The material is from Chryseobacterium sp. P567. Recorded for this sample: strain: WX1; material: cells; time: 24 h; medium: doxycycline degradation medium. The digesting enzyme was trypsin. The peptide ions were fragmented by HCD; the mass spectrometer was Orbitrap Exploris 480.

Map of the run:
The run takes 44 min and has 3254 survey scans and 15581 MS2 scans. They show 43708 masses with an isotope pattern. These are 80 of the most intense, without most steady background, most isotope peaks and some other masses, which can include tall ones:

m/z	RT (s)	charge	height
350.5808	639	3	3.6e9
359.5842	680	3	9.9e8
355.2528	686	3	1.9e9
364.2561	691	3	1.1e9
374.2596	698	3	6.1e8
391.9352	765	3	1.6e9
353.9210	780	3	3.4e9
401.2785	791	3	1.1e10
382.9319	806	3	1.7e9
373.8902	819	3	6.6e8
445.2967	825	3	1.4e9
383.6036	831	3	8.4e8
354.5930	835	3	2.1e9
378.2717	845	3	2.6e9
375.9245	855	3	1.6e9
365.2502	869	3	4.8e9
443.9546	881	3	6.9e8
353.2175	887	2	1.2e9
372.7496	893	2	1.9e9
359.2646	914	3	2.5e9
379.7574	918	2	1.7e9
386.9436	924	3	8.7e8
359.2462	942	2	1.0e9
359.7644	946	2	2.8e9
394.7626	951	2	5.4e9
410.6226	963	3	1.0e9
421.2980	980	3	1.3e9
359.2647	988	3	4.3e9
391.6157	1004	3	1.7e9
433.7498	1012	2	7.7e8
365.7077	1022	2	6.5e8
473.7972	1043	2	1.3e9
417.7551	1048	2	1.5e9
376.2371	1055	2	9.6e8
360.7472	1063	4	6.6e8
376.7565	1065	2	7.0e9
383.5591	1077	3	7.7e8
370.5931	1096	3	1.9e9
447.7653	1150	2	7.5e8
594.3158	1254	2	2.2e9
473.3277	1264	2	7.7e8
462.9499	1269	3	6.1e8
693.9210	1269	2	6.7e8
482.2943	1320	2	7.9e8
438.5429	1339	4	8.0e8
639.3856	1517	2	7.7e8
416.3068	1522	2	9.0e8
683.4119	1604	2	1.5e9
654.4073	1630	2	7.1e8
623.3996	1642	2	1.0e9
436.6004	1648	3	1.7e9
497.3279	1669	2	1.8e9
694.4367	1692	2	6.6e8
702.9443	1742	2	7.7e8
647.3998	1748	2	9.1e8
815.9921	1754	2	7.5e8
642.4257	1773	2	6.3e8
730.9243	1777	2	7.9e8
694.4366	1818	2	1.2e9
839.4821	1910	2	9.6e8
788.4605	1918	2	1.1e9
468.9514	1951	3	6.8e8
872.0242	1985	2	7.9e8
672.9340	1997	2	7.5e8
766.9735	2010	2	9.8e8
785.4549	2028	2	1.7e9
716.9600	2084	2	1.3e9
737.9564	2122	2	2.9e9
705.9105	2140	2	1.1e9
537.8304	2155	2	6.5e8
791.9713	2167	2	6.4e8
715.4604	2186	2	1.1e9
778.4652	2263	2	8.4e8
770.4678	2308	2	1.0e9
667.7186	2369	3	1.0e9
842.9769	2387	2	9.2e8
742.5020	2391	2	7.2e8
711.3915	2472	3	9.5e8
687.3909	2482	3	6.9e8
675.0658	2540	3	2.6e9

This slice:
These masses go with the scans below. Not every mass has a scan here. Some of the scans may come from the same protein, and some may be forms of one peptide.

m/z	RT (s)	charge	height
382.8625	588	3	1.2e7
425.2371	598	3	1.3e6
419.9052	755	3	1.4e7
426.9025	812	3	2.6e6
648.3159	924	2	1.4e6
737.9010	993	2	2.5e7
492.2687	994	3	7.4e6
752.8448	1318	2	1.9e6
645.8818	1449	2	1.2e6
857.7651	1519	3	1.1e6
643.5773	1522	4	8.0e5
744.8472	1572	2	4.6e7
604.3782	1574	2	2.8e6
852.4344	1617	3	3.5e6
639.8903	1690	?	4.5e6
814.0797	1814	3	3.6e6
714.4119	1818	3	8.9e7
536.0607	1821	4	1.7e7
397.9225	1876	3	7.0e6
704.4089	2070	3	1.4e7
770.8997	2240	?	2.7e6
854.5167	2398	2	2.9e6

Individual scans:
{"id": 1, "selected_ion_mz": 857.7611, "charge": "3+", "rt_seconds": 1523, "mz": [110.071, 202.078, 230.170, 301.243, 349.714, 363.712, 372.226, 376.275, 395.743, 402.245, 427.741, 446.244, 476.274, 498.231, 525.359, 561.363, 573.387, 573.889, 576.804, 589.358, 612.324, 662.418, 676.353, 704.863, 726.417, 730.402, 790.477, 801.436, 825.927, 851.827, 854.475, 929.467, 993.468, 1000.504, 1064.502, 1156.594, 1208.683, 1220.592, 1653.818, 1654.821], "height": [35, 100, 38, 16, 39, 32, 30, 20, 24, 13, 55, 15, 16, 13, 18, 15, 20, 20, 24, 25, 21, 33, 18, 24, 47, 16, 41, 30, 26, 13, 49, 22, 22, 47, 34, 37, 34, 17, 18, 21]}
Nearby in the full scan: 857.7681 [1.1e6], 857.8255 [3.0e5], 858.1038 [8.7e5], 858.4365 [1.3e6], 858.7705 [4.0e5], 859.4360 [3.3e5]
Candidate peptides:
1) [TMT6plex]-VM[Oxidation]IHQPSGGAQGVASDM[Oxidation]EINLR - strong
Source protein: ATP-dependent Clp protease proteolytic subunit (clpP, A0A0N0ZYY9, Chryseobacterium indologenes)
Fragment ions: immonium H = 110.07; intact tag = 230.17; a1 = 301.24; b4++ = 363.71; y3 = 402.25; b5++ = 427.74; b2 = 476.27; internal PSGGAQ = 498.23; b3-CH4SO = 525.36; a3 = 561.36; b9++ = 576.80; b3 = 589.36; b10++ = 612.32; b4-CH4SO = 662.42; b11++ = 676.35; b12++ = 704.86; b4 = 726.42; b5-CH4SO = 790.48; b5 = 854.48; y8-CH4SO = 929.47; y8 = 993.47; y9-CH4SO = 1000.50; y9 = 1064.50; y11-CH4SO = 1156.59; y11 = 1220.59; y17-CH4SO = 1653.82; y17-CH4SO isotope = 1654.82

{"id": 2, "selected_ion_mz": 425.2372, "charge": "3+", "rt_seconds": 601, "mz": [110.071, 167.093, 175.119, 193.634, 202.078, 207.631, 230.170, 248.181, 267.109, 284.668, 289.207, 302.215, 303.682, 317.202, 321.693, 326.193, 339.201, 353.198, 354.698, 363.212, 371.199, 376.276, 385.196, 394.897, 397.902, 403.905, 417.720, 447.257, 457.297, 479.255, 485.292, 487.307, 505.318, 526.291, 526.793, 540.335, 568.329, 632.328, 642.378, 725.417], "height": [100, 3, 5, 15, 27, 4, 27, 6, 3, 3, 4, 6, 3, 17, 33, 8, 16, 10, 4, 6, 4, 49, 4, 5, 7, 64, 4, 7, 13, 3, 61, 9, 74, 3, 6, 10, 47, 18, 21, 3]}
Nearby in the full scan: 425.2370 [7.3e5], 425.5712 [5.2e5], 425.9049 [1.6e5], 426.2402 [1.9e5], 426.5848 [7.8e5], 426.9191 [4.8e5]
Candidate peptides:
1) [TMT6plex]-SPAM[Oxidation]HEK[TMT6plex] - very strong
Source protein: Iron-sulfur cluster carrier protein (EU348_04785, A0A411DJG5, Chryseobacterium indologenes)
Fragment ions: immonium H = 110.07; intact tag = 230.17; internal HE = 267.11; a1 = 289.21; b1 = 317.20; y3++ = 321.69; y1 = 376.28; b5++ = 385.20; prec-CH4SO+++ = 403.91; y6-CH4SO++ = 447.26; a3 = 457.30; y6++ = 479.26; b3 = 485.29; y2-H2O = 487.31; y2 = 505.32; b4-CH4SO = 568.33; b4 = 632.33; y3 = 642.38; y4-CH4SO = 725.42

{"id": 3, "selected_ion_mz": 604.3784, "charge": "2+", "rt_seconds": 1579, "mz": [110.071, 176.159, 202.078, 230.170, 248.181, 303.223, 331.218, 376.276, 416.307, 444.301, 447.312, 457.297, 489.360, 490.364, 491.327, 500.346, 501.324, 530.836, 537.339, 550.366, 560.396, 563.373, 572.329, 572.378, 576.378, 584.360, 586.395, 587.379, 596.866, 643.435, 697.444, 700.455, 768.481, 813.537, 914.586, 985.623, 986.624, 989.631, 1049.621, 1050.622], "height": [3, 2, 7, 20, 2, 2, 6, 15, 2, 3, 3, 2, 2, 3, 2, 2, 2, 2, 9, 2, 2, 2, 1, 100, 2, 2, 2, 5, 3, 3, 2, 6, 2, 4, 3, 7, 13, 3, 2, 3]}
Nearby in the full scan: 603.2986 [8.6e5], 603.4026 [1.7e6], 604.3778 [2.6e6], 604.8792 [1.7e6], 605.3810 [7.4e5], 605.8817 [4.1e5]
Candidate peptides:
1) [TMT6plex]-TLGM[Oxidation]LAK[TMT6plex] - strong
Source protein: Methionine aminopeptidase (map, A0A1Z3VZG4, Chryseobacterium indologenes)
Fragment ions: intact tag = 230.17; a1 = 303.22; b1 = 331.22; y1 = 376.28; a2 = 416.31; b2 = 444.30; y2 = 447.31; b3 = 501.32; y3 = 560.40; prec-CH4SO++ = 572.38; b4-CH4SO = 584.36; y4-CH4SO = 643.44; b5-CH4SO = 697.44; y5-CH4SO = 700.46; b6-CH4SO = 768.48; y6-CH4SO = 813.54

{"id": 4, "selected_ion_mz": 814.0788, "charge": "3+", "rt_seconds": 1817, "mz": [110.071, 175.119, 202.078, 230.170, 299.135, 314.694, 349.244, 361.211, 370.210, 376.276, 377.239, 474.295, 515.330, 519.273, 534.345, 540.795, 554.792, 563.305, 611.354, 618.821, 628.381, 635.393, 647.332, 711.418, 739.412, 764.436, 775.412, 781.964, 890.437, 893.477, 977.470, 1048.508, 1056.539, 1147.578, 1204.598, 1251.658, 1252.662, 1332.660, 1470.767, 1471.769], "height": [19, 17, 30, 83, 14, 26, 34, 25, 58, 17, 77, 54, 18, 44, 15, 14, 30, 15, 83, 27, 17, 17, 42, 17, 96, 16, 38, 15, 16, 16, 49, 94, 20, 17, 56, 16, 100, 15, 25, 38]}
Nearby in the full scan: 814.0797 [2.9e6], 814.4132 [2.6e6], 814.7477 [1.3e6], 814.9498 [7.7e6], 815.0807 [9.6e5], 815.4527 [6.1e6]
Candidate peptides:
1) [TMT6plex]-MIHQPSGGAQGVASDMEINLR - very strong
Source protein: ATP-dependent Clp protease proteolytic subunit (clpP, A0A0N0ZYY9, Chryseobacterium indologenes)
Fragment ions: immonium H = 110.07; y1 = 175.12; intact tag = 230.17; internal PSGG = 299.14; b1 = 361.21; b4++ = 370.21; b2 = 474.30; y4 = 515.33; b8++ = 519.27; b9++ = 554.79; b3 = 611.35; b10++ = 618.82; b11++ = 647.33; a4 = 711.42; b4 = 739.41; y6 = 775.41; y7 = 890.44; y8 = 977.47; y9 = 1048.51; y10 = 1147.58; y11 = 1204.60; y12 = 1332.66

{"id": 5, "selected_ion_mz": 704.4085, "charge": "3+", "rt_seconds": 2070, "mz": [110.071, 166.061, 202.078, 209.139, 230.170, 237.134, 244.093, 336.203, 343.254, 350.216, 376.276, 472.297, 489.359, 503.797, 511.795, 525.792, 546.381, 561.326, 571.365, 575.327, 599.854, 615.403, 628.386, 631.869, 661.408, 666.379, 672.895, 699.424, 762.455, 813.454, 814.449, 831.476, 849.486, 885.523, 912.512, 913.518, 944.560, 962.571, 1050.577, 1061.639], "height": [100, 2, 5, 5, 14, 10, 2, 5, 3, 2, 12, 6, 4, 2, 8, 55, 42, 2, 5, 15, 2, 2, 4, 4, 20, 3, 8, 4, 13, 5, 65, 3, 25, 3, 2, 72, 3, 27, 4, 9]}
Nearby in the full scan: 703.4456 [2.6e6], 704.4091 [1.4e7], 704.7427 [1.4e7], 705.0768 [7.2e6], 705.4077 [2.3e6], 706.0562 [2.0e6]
Candidate peptides:
1) [TMT6plex]-LEVGADVHVLSTN[Deamidated]GLK[TMT6plex] - very strong
Source protein: TonB-dependent receptor (EU348_00040, A0A411DH30, Chryseobacterium indologenes)
Fragment ions: immonium H = 110.07; internal VH-CO = 209.14; intact tag = 230.17; internal VH = 237.13; internal GAD = 244.09; internal VHV = 336.20; b1 = 343.25; internal HVL = 350.22; y1 = 376.28; b2 = 472.30; y2 = 489.36; b8++ = 525.79; y3 = 546.38; b3 = 571.37; b9++ = 575.33; y9++ = 599.85; b4 = 628.39; b10++ = 631.87; y4 = 661.41; b11-H2O++ = 666.38; b5 = 699.42; y5 = 762.46; b6 = 814.45; y6-H2O = 831.48; y6 = 849.49; a7 = 885.52; b7 = 913.52; y7-H2O = 944.56; y7 = 962.57; b8 = 1050.58; y8 = 1061.64

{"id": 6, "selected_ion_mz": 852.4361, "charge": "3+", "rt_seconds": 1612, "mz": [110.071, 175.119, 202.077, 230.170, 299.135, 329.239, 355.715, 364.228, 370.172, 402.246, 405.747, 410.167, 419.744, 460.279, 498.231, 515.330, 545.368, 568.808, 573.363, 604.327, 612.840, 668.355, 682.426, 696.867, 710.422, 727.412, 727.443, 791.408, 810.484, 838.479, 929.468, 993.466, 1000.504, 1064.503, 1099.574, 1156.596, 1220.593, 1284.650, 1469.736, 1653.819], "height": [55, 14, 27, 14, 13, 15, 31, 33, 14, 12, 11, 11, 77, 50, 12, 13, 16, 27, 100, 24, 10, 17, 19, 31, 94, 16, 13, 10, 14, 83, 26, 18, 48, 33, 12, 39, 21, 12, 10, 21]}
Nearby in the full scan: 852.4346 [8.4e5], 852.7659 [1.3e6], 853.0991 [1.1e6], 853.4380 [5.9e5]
Compared with scan 1, this peptide measures about 15.97 Da lighter. Shared peaks include scan 1's y3, y8, y9 and y11. Moved by the same mass, divided by the ion's charge: scan 1's b4++ to 355.72, b5++ to 419.74, b9++ to 568.81, b10++ to 604.33, b11++ to 668.36.
Candidate peptides:
1) [TMT6plex]-VMIHQPSGGAQGVASDM[Oxidation]EINLR - very strong
Source protein: ATP-dependent Clp protease proteolytic subunit (clpP, A0A0N0ZYY9, Chryseobacterium indologenes)
Fragment ions: immonium H = 110.07; y1 = 175.12; intact tag = 230.17; internal PSGG = 299.14; b1 = 329.24; b4++ = 355.72; internal QPSG = 370.17; y3 = 402.25; b5++ = 419.74; b2 = 460.28; internal PSGGAQ = 498.23; y4 = 515.33; a3 = 545.37; b9++ = 568.81; b3 = 573.36; b10++ = 604.33; b11++ = 668.36; a4 = 682.43; b12++ = 696.87; b4 = 710.42; y6-CH4SO = 727.41; y6 = 791.41; a5 = 810.48; b5 = 838.48; y8-CH4SO = 929.47; y8 = 993.47; y9-CH4SO = 1000.50; y9 = 1064.50; y10-CH4SO = 1099.57; y11-CH4SO = 1156.60; y11 = 1220.59; y12-CH4SO = 1284.65; y15-CH4SO = 1469.74; y17-CH4SO = 1653.82

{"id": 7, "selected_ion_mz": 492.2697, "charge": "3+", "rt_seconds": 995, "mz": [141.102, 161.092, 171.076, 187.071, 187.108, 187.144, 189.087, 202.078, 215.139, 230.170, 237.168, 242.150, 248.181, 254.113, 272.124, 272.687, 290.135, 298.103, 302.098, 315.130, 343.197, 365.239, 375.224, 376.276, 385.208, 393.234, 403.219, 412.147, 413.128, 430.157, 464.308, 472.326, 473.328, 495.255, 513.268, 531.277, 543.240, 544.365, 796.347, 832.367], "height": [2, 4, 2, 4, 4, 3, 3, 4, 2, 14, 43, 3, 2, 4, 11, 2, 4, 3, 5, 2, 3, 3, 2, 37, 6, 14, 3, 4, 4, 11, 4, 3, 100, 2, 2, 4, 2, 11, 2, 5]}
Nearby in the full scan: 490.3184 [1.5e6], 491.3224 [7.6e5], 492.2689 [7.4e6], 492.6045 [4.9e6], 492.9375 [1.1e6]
Candidate peptides:
1) TSTIQGEDVAPK[TMT6plex] - very strong
Source protein: TonB-dependent receptor (EU348_00040, A0A411DH30, Chryseobacterium indologenes)
Fragment ions: a2 = 161.09; b2-H2O = 171.08; internal GE = 187.07; internal TI-CO = 187.14; b2 = 189.09; internal TI = 215.14; intact tag = 230.17; y2++ = 237.17; internal IQ = 242.15; b3-H2O = 272.12; y3++ = 272.69; b3 = 290.14; internal GED = 302.10; internal QGE = 315.13; internal TIQ = 343.20; a4 = 375.22; y1 = 376.28; b4-H2O = 385.21; b4 = 403.22; internal QGED = 430.16; y2 = 473.33; b5-H2O = 513.27; b5 = 531.28; y3 = 544.37; b8 = 832.37

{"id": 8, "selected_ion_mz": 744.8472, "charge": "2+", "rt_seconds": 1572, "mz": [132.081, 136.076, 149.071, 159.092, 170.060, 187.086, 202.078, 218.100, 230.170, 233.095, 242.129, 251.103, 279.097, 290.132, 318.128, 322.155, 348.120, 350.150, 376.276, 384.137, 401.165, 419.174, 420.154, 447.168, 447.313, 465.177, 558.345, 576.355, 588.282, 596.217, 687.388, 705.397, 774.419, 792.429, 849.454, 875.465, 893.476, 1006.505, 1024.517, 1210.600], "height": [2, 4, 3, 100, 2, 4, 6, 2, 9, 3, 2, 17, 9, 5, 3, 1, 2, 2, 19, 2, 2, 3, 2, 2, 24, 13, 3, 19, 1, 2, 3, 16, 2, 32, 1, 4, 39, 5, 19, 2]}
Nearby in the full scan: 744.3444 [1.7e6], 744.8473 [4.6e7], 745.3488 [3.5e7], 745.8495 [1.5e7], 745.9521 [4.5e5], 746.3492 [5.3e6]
Candidate peptides:
1) DYWMTSEEAK[TMT6plex] - very strong
Source protein: ATP-dependent Clp protease proteolytic subunit (clpP, A0A0N0ZYY9, Chryseobacterium indologenes)
Fragment ions: immonium Y = 136.08; immonium W = 159.09; intact tag = 230.17; internal MT = 233.10; a2 = 251.10; b2 = 279.10; internal WM-CO = 290.13; internal WM = 318.13; internal YW-CO = 322.16; internal YW = 350.15; y1 = 376.28; internal WMT-H2O = 401.17; internal WMT = 419.17; b3-H2O = 447.17; y2 = 447.31; b3 = 465.18; y3-H2O = 558.35; y3 = 576.36; b4 = 596.22; y4-H2O = 687.39; y4 = 705.40; y5-H2O = 774.42; y5 = 792.43; y6-H2O = 875.47; y6 = 893.48; y7-H2O = 1006.51; y7 = 1024.52; y8 = 1210.60

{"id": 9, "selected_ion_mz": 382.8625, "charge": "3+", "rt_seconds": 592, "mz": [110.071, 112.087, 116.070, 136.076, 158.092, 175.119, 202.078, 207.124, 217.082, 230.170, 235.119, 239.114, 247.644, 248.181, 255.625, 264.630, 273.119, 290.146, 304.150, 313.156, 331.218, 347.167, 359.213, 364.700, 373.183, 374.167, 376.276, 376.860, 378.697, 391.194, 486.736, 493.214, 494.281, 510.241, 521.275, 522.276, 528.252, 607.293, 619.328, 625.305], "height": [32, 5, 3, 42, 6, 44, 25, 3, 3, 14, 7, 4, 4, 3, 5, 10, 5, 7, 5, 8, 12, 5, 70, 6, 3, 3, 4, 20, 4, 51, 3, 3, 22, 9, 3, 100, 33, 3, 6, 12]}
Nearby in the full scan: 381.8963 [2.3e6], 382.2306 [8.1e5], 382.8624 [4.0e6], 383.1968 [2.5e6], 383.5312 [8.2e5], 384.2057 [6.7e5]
Candidate peptides:
1) [TMT6plex]-EYPHTDR - very strong
Source protein: YkgJ family cysteine cluster protein (EU348_18345, A0A411DRM6, Chryseobacterium indologenes)
Fragment ions: immonium H = 110.07; immonium R-NH3 = 112.09; immonium Y = 136.08; y1-NH3 = 158.09; y1 = 175.12; internal PH-CO = 207.12; internal TD = 217.08; intact tag = 230.17; internal PH = 235.12; internal HT = 239.11; y4-H2O++ = 255.63; y4++ = 264.63; y2-NH3 = 273.12; y2 = 290.15; y5-H2O++ = 304.15; y5++ = 313.16; a1 = 331.22; b1 = 359.21; y3-H2O = 373.18; y3-NH3 = 374.17; prec-H2O+++ = 376.86; b4++ = 378.70; y3 = 391.19; b6++ = 486.74; a2 = 494.28; y4-H2O = 510.24; b2 = 522.28; y4 = 528.25; y5-H2O = 607.29; b3 = 619.33; y5 = 625.31

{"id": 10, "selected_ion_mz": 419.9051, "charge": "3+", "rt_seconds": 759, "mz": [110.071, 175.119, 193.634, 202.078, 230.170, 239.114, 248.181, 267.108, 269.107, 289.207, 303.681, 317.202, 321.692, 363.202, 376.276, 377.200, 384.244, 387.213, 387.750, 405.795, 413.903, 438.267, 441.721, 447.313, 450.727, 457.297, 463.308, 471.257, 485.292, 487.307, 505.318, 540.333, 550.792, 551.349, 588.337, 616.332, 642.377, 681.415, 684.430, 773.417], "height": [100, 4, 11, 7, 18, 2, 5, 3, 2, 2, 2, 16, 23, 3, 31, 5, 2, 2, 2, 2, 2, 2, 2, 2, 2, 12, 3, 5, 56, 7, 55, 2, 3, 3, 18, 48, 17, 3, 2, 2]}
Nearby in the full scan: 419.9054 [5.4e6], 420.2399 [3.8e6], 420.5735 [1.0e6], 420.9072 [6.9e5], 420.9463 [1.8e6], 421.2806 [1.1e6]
Compared with scan 2, the neutral mass is about 16.00 Da lighter. Shared peaks include that scan's b1, b3, y1, y2, y3 and y3++. Moved by the same mass, divided by the ion's charge: that scan's b4 to 616.33, b5++ to 377.20, y6++ to 471.26.
Candidate peptides:
1) [TMT6plex]-SPAMHEK[TMT6plex] - very strong
Source protein: Iron-sulfur cluster carrier protein (EU348_04785, A0A411DJG5, Chryseobacterium indologenes)
Fragment ions: immonium H = 110.07; intact tag = 230.17; internal HE-CO = 239.11; internal HE = 267.11; internal MH = 269.11; a1 = 289.21; b1 = 317.20; y3++ = 321.69; y1 = 376.28; b5++ = 377.20; y4++ = 387.21; prec-H2O+++ = 413.90; b6++ = 441.72; a3 = 457.30; y6++ = 471.26; b3 = 485.29; y2-H2O = 487.31; y2 = 505.32; a4 = 588.34; b4 = 616.33; y3 = 642.38; y4 = 773.42

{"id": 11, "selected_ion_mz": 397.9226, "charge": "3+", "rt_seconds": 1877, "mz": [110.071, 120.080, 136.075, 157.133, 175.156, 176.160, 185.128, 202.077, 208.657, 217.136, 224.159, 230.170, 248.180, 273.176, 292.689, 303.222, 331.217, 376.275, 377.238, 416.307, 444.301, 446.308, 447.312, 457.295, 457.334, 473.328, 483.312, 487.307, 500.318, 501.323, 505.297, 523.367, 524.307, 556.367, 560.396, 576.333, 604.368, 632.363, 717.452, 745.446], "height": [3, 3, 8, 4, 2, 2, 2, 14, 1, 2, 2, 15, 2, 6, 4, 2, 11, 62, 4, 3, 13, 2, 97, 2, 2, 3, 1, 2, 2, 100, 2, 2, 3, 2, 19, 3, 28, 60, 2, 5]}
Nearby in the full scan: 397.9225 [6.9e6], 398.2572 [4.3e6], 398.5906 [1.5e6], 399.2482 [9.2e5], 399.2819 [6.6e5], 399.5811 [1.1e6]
Against scan 3, this peptide measures about 16.00 Da lighter. Recurring here: scan 3's b1, b2, b3, y1, y2 and y3.
Candidate peptides:
1) [TMT6plex]-TLGMLAK[TMT6plex] - very strong
Source protein: Methionine aminopeptidase (map, A0A1Z3VZG4, Chryseobacterium indologenes)
Fragment ions: internal LA-CO = 157.13; internal LA = 185.13; y2++ = 224.16; intact tag = 230.17; a1 = 303.22; b1 = 331.22; y1 = 376.28; a2 = 416.31; b2 = 444.30; y2 = 447.31; a3 = 473.33; b3-H2O = 483.31; b3 = 501.32; y3 = 560.40; a4 = 604.37; b4 = 632.36; a5 = 717.45; b5 = 745.45

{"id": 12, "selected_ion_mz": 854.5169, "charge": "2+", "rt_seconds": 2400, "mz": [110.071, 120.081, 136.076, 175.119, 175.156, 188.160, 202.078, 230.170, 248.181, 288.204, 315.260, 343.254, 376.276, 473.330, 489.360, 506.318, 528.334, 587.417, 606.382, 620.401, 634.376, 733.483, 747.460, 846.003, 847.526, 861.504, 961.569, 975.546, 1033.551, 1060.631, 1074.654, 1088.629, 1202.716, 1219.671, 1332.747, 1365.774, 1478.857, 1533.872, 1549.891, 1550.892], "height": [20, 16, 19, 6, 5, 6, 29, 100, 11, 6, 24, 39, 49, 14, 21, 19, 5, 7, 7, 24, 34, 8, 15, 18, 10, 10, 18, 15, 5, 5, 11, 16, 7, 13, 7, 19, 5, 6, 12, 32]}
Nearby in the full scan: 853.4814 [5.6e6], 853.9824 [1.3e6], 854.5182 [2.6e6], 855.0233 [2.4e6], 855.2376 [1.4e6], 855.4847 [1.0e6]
Candidate peptides:
1) [TMT6plex]-IYQINNLMLK[TMT6plex] - weak
2) [TMT6plex]-IYQINNLMIK[TMT6plex] - weak
Source protein: YkgJ family cysteine cluster protein (EU348_18345, A0A411DRM6, Chryseobacterium indologenes)
Fragment ions (top candidate): immonium Y = 136.08; intact tag = 230.17; a1 = 315.26; b1 = 343.25; y1 = 376.28; y2 = 489.36; b2 = 506.32; a3 = 606.38; y3 = 620.40; b3 = 634.38; y4 = 733.48; b4 = 747.46; prec-NH3++ = 846.00; y5 = 847.53; b5 = 861.50; y6 = 961.57; b6 = 975.55; a7 = 1060.63; y7 = 1074.65; b7 = 1088.63; y8 = 1202.72; b8 = 1219.67; b9 = 1332.75; y9 = 1365.77

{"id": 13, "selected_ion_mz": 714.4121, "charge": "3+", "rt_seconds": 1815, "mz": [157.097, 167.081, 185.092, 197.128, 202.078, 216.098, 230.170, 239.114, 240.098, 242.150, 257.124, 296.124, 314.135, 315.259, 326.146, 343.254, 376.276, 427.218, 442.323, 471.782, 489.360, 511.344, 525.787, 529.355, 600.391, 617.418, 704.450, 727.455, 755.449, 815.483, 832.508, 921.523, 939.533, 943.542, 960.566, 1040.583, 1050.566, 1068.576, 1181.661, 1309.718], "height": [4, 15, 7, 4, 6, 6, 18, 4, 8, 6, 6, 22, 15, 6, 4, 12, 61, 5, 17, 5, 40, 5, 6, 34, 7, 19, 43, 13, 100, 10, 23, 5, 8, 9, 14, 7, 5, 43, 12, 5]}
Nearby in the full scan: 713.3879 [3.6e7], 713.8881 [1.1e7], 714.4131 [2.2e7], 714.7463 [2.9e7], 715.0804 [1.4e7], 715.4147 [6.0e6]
Candidate peptides:
1) [TMT6plex]-IVSPEPSEIQQSQIK[TMT6plex] - very strong
Source protein: Iron-sulfur cluster carrier protein (EU348_04785, A0A411DJG5, Chryseobacterium indologenes)
Fragment ions: internal SP-CO = 157.10; internal SP-H2O = 167.08; internal SP = 185.09; internal QS = 216.10; intact tag = 230.17; internal IQ = 242.15; internal QQ = 257.12; internal SPE-H2O = 296.12; internal SPE = 314.14; a1 = 315.26; b1 = 343.25; y1 = 376.28; internal PSEI = 427.22; b2 = 442.32; y6-H2O++ = 471.78; y2 = 489.36; b3-H2O = 511.34; b3 = 529.36; y3-NH3 = 600.39; y3 = 617.42; y4 = 704.45; a5 = 727.46; b5 = 755.45; y5-NH3 = 815.48; y5 = 832.51; b7-H2O = 921.52; b7 = 939.53; y6-NH3 = 943.54; y6 = 960.57; a8 = 1040.58; b8-H2O = 1050.57; b8 = 1068.58; b9 = 1181.66; b10 = 1309.72

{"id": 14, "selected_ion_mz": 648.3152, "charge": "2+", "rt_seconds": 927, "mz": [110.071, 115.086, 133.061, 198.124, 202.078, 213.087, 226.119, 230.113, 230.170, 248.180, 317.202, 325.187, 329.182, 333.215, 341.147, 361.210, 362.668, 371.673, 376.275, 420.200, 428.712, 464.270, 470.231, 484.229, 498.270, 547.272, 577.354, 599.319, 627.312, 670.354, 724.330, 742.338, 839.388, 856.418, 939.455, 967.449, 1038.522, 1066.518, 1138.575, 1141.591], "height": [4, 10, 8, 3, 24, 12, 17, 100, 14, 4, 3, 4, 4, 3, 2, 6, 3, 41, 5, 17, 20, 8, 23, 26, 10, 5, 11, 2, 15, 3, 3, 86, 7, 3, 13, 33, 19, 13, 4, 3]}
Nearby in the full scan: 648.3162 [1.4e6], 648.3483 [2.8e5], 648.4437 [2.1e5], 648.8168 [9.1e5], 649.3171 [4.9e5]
Candidate peptides:
1) [TMT6plex]-MHEDPQVPN - very strong
Source protein: Methionine aminopeptidase (map, A0A1Z3VZG4, Chryseobacterium indologenes)
Fragment ions: immonium H = 110.07; y1 = 133.06; internal PQ-CO = 198.12; y2-NH3 = 213.09; internal PQ = 226.12; y2 = 230.11; intact tag = 230.17; internal PQV = 325.19; y3 = 329.18; a1 = 333.22; internal DPQ = 341.15; b1 = 361.21; b4-H2O++ = 362.67; b4++ = 371.67; b5++ = 420.20; b6++ = 484.23; b2 = 498.27; a3 = 599.32; b3 = 627.31; b4-H2O = 724.33; b4 = 742.34; b5 = 839.39; a6 = 939.46; b6 = 967.45; a7 = 1038.52; b7 = 1066.52

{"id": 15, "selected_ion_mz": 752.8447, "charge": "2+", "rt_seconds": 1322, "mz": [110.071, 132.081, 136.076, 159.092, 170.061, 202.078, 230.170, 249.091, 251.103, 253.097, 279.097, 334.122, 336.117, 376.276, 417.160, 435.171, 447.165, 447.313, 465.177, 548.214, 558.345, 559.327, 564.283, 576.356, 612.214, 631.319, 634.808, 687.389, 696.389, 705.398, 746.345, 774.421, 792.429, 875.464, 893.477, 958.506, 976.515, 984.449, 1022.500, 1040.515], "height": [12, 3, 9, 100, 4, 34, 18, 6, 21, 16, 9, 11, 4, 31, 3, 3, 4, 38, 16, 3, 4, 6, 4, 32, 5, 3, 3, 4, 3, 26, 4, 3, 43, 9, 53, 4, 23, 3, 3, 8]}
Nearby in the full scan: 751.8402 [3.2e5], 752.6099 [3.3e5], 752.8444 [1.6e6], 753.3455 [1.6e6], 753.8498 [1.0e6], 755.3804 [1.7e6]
Against scan 8, this peptide measures about 15.99 Da heavier. Shared peaks include scan 8's b2, b3, y1, y2, y3, y4, y5 and y6. Moved by the same mass: scan 8's b4 to 612.21, y7 to 1040.52.
Candidate peptides:
1) DYWM[Oxidation]TSEEAK[TMT6plex] - very strong
Source protein: ATP-dependent Clp protease proteolytic subunit (clpP, A0A0N0ZYY9, Chryseobacterium indologenes)
Fragment ions: immonium Y = 136.08; immonium W = 159.09; intact tag = 230.17; internal M[Oxidation]T = 249.09; a2 = 251.10; b2 = 279.10; internal WM[Oxidation] = 334.12; y1 = 376.28; internal SEEA = 417.16; internal WM[Oxidation]T = 435.17; b3-H2O = 447.17; y2 = 447.31; b3 = 465.18; b4-CH4SO = 548.21; y3-H2O = 558.35; y3-NH3 = 559.33; y3 = 576.36; b4 = 612.21; y4-H2O = 687.39; y4 = 705.40; y5-H2O = 774.42; y5 = 792.43; y6-H2O = 875.46; y6 = 893.48; y7-CH4SO = 976.52; y7-H2O = 1022.50; y7 = 1040.52

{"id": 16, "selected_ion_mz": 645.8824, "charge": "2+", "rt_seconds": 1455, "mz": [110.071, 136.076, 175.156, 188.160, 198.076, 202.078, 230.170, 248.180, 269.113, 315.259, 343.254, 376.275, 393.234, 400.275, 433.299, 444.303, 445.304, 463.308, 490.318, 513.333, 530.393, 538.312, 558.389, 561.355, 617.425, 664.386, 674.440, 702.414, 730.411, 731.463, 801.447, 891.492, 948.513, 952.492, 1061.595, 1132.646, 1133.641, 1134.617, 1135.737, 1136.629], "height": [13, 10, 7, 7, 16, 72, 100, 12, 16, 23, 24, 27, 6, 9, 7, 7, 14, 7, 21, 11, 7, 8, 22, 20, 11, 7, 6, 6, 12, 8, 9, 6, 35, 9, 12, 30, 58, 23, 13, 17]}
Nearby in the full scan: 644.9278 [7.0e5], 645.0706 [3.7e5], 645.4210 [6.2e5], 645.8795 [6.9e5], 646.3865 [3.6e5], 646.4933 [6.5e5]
Candidate peptides:
1) [TMT6plex]-IGC[Carbamidomethyl]GLAGGK[TMT6plex] - very strong
Source protein: Appr-1-p processing protein (EU348_19280, A0A411DS63, Chryseobacterium indologenes)
Fragment ions: intact tag = 230.17; a1 = 315.26; b1 = 343.25; y1 = 376.28; b2 = 400.28; y2 = 433.30; y3 = 490.32; y4 = 561.36; y5 = 674.44; a5 = 702.41; b5 = 730.41; y6 = 731.46; b6 = 801.45; y7 = 891.49; y8 = 948.51

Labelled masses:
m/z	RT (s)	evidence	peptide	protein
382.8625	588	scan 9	[TMT6plex]-EYPHTDR	YkgJ family cysteine cluster protein (A0A411DRM6)
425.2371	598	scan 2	[TMT6plex]-SPAM[Oxidation]HEK[TMT6plex]	Iron-sulfur cluster carrier protein (A0A411DJG5)
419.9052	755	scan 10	[TMT6plex]-SPAMHEK[TMT6plex]	Iron-sulfur cluster carrier protein (A0A411DJG5)
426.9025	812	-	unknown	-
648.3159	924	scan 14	[TMT6plex]-MHEDPQVPN	map
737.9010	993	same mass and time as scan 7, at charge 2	TSTIQGEDVAPK[TMT6plex]	TonB-dependent receptor (A0A411DH30)
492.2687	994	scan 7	TSTIQGEDVAPK[TMT6plex]	TonB-dependent receptor (A0A411DH30)
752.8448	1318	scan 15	DYWM[Oxidation]TSEEAK[TMT6plex]	clpP
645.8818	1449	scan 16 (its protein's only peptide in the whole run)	[TMT6plex]-IGC[Carbamidomethyl]GLAGGK[TMT6plex]	Appr-1-p processing protein (A0A411DS63) (rests on one peptide)
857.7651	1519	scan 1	[TMT6plex]-VM[Oxidation]IHQPSGGAQGVASDM[Oxidation]EINLR	clpP
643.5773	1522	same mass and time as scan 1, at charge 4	[TMT6plex]-VM[Oxidation]IHQPSGGAQGVASDM[Oxidation]EINLR	clpP
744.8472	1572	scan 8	DYWMTSEEAK[TMT6plex]	clpP
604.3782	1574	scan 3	[TMT6plex]-TLGM[Oxidation]LAK[TMT6plex]	map
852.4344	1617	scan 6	[TMT6plex]-VMIHQPSGGAQGVASDM[Oxidation]EINLR	clpP
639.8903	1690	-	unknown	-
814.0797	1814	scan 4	[TMT6plex]-MIHQPSGGAQGVASDMEINLR	clpP
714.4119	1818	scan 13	[TMT6plex]-IVSPEPSEIQQSQIK[TMT6plex]	Iron-sulfur cluster carrier protein (A0A411DJG5)
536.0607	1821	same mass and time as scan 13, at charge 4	[TMT6plex]-IVSPEPSEIQQSQIK[TMT6plex]	Iron-sulfur cluster carrier protein (A0A411DJG5)
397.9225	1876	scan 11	[TMT6plex]-TLGMLAK[TMT6plex]	map
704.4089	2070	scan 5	[TMT6plex]-LEVGADVHVLSTN[Deamidated]GLK[TMT6plex]	TonB-dependent receptor (A0A411DH30)
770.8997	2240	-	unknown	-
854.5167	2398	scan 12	[TMT6plex]-IYQINNLMLK[TMT6plex] (I or L uncertain)	YkgJ family cysteine cluster protein (A0A411DRM6)

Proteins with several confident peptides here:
- Scans 1, 4, 6, 8 and 15: 3 peptides of ATP-dependent Clp protease proteolytic subunit (clpP, A0A0N0ZYY9, Chryseobacterium indologenes). These scans cover residues 151-172 and 203-212 of its 228 residues.
- Scans 2, 10 and 13: 2 peptides of Iron-sulfur cluster carrier protein (EU348_04785, A0A411DJG5, Chryseobacterium indologenes). These scans cover residues 38-44 and 69-83 of its 368 residues.
- Scans 3, 11 and 14: 2 peptides of Methionine aminopeptidase (map, A0A1Z3VZG4, Chryseobacterium indologenes). These scans cover residues 23-29 and 174-182 of its 269 residues.
- Scans 5 and 7: 2 peptides of TonB-dependent receptor (EU348_00040, A0A411DH30, Chryseobacterium indologenes). These scans cover residues 79-90 and 124-139 of its 587 residues.
- Scans 9 and 12: 2 peptides of YkgJ family cysteine cluster protein (EU348_18345, A0A411DRM6, Chryseobacterium indologenes). These scans cover residues 123-129 and 132-141 of its 162 residues.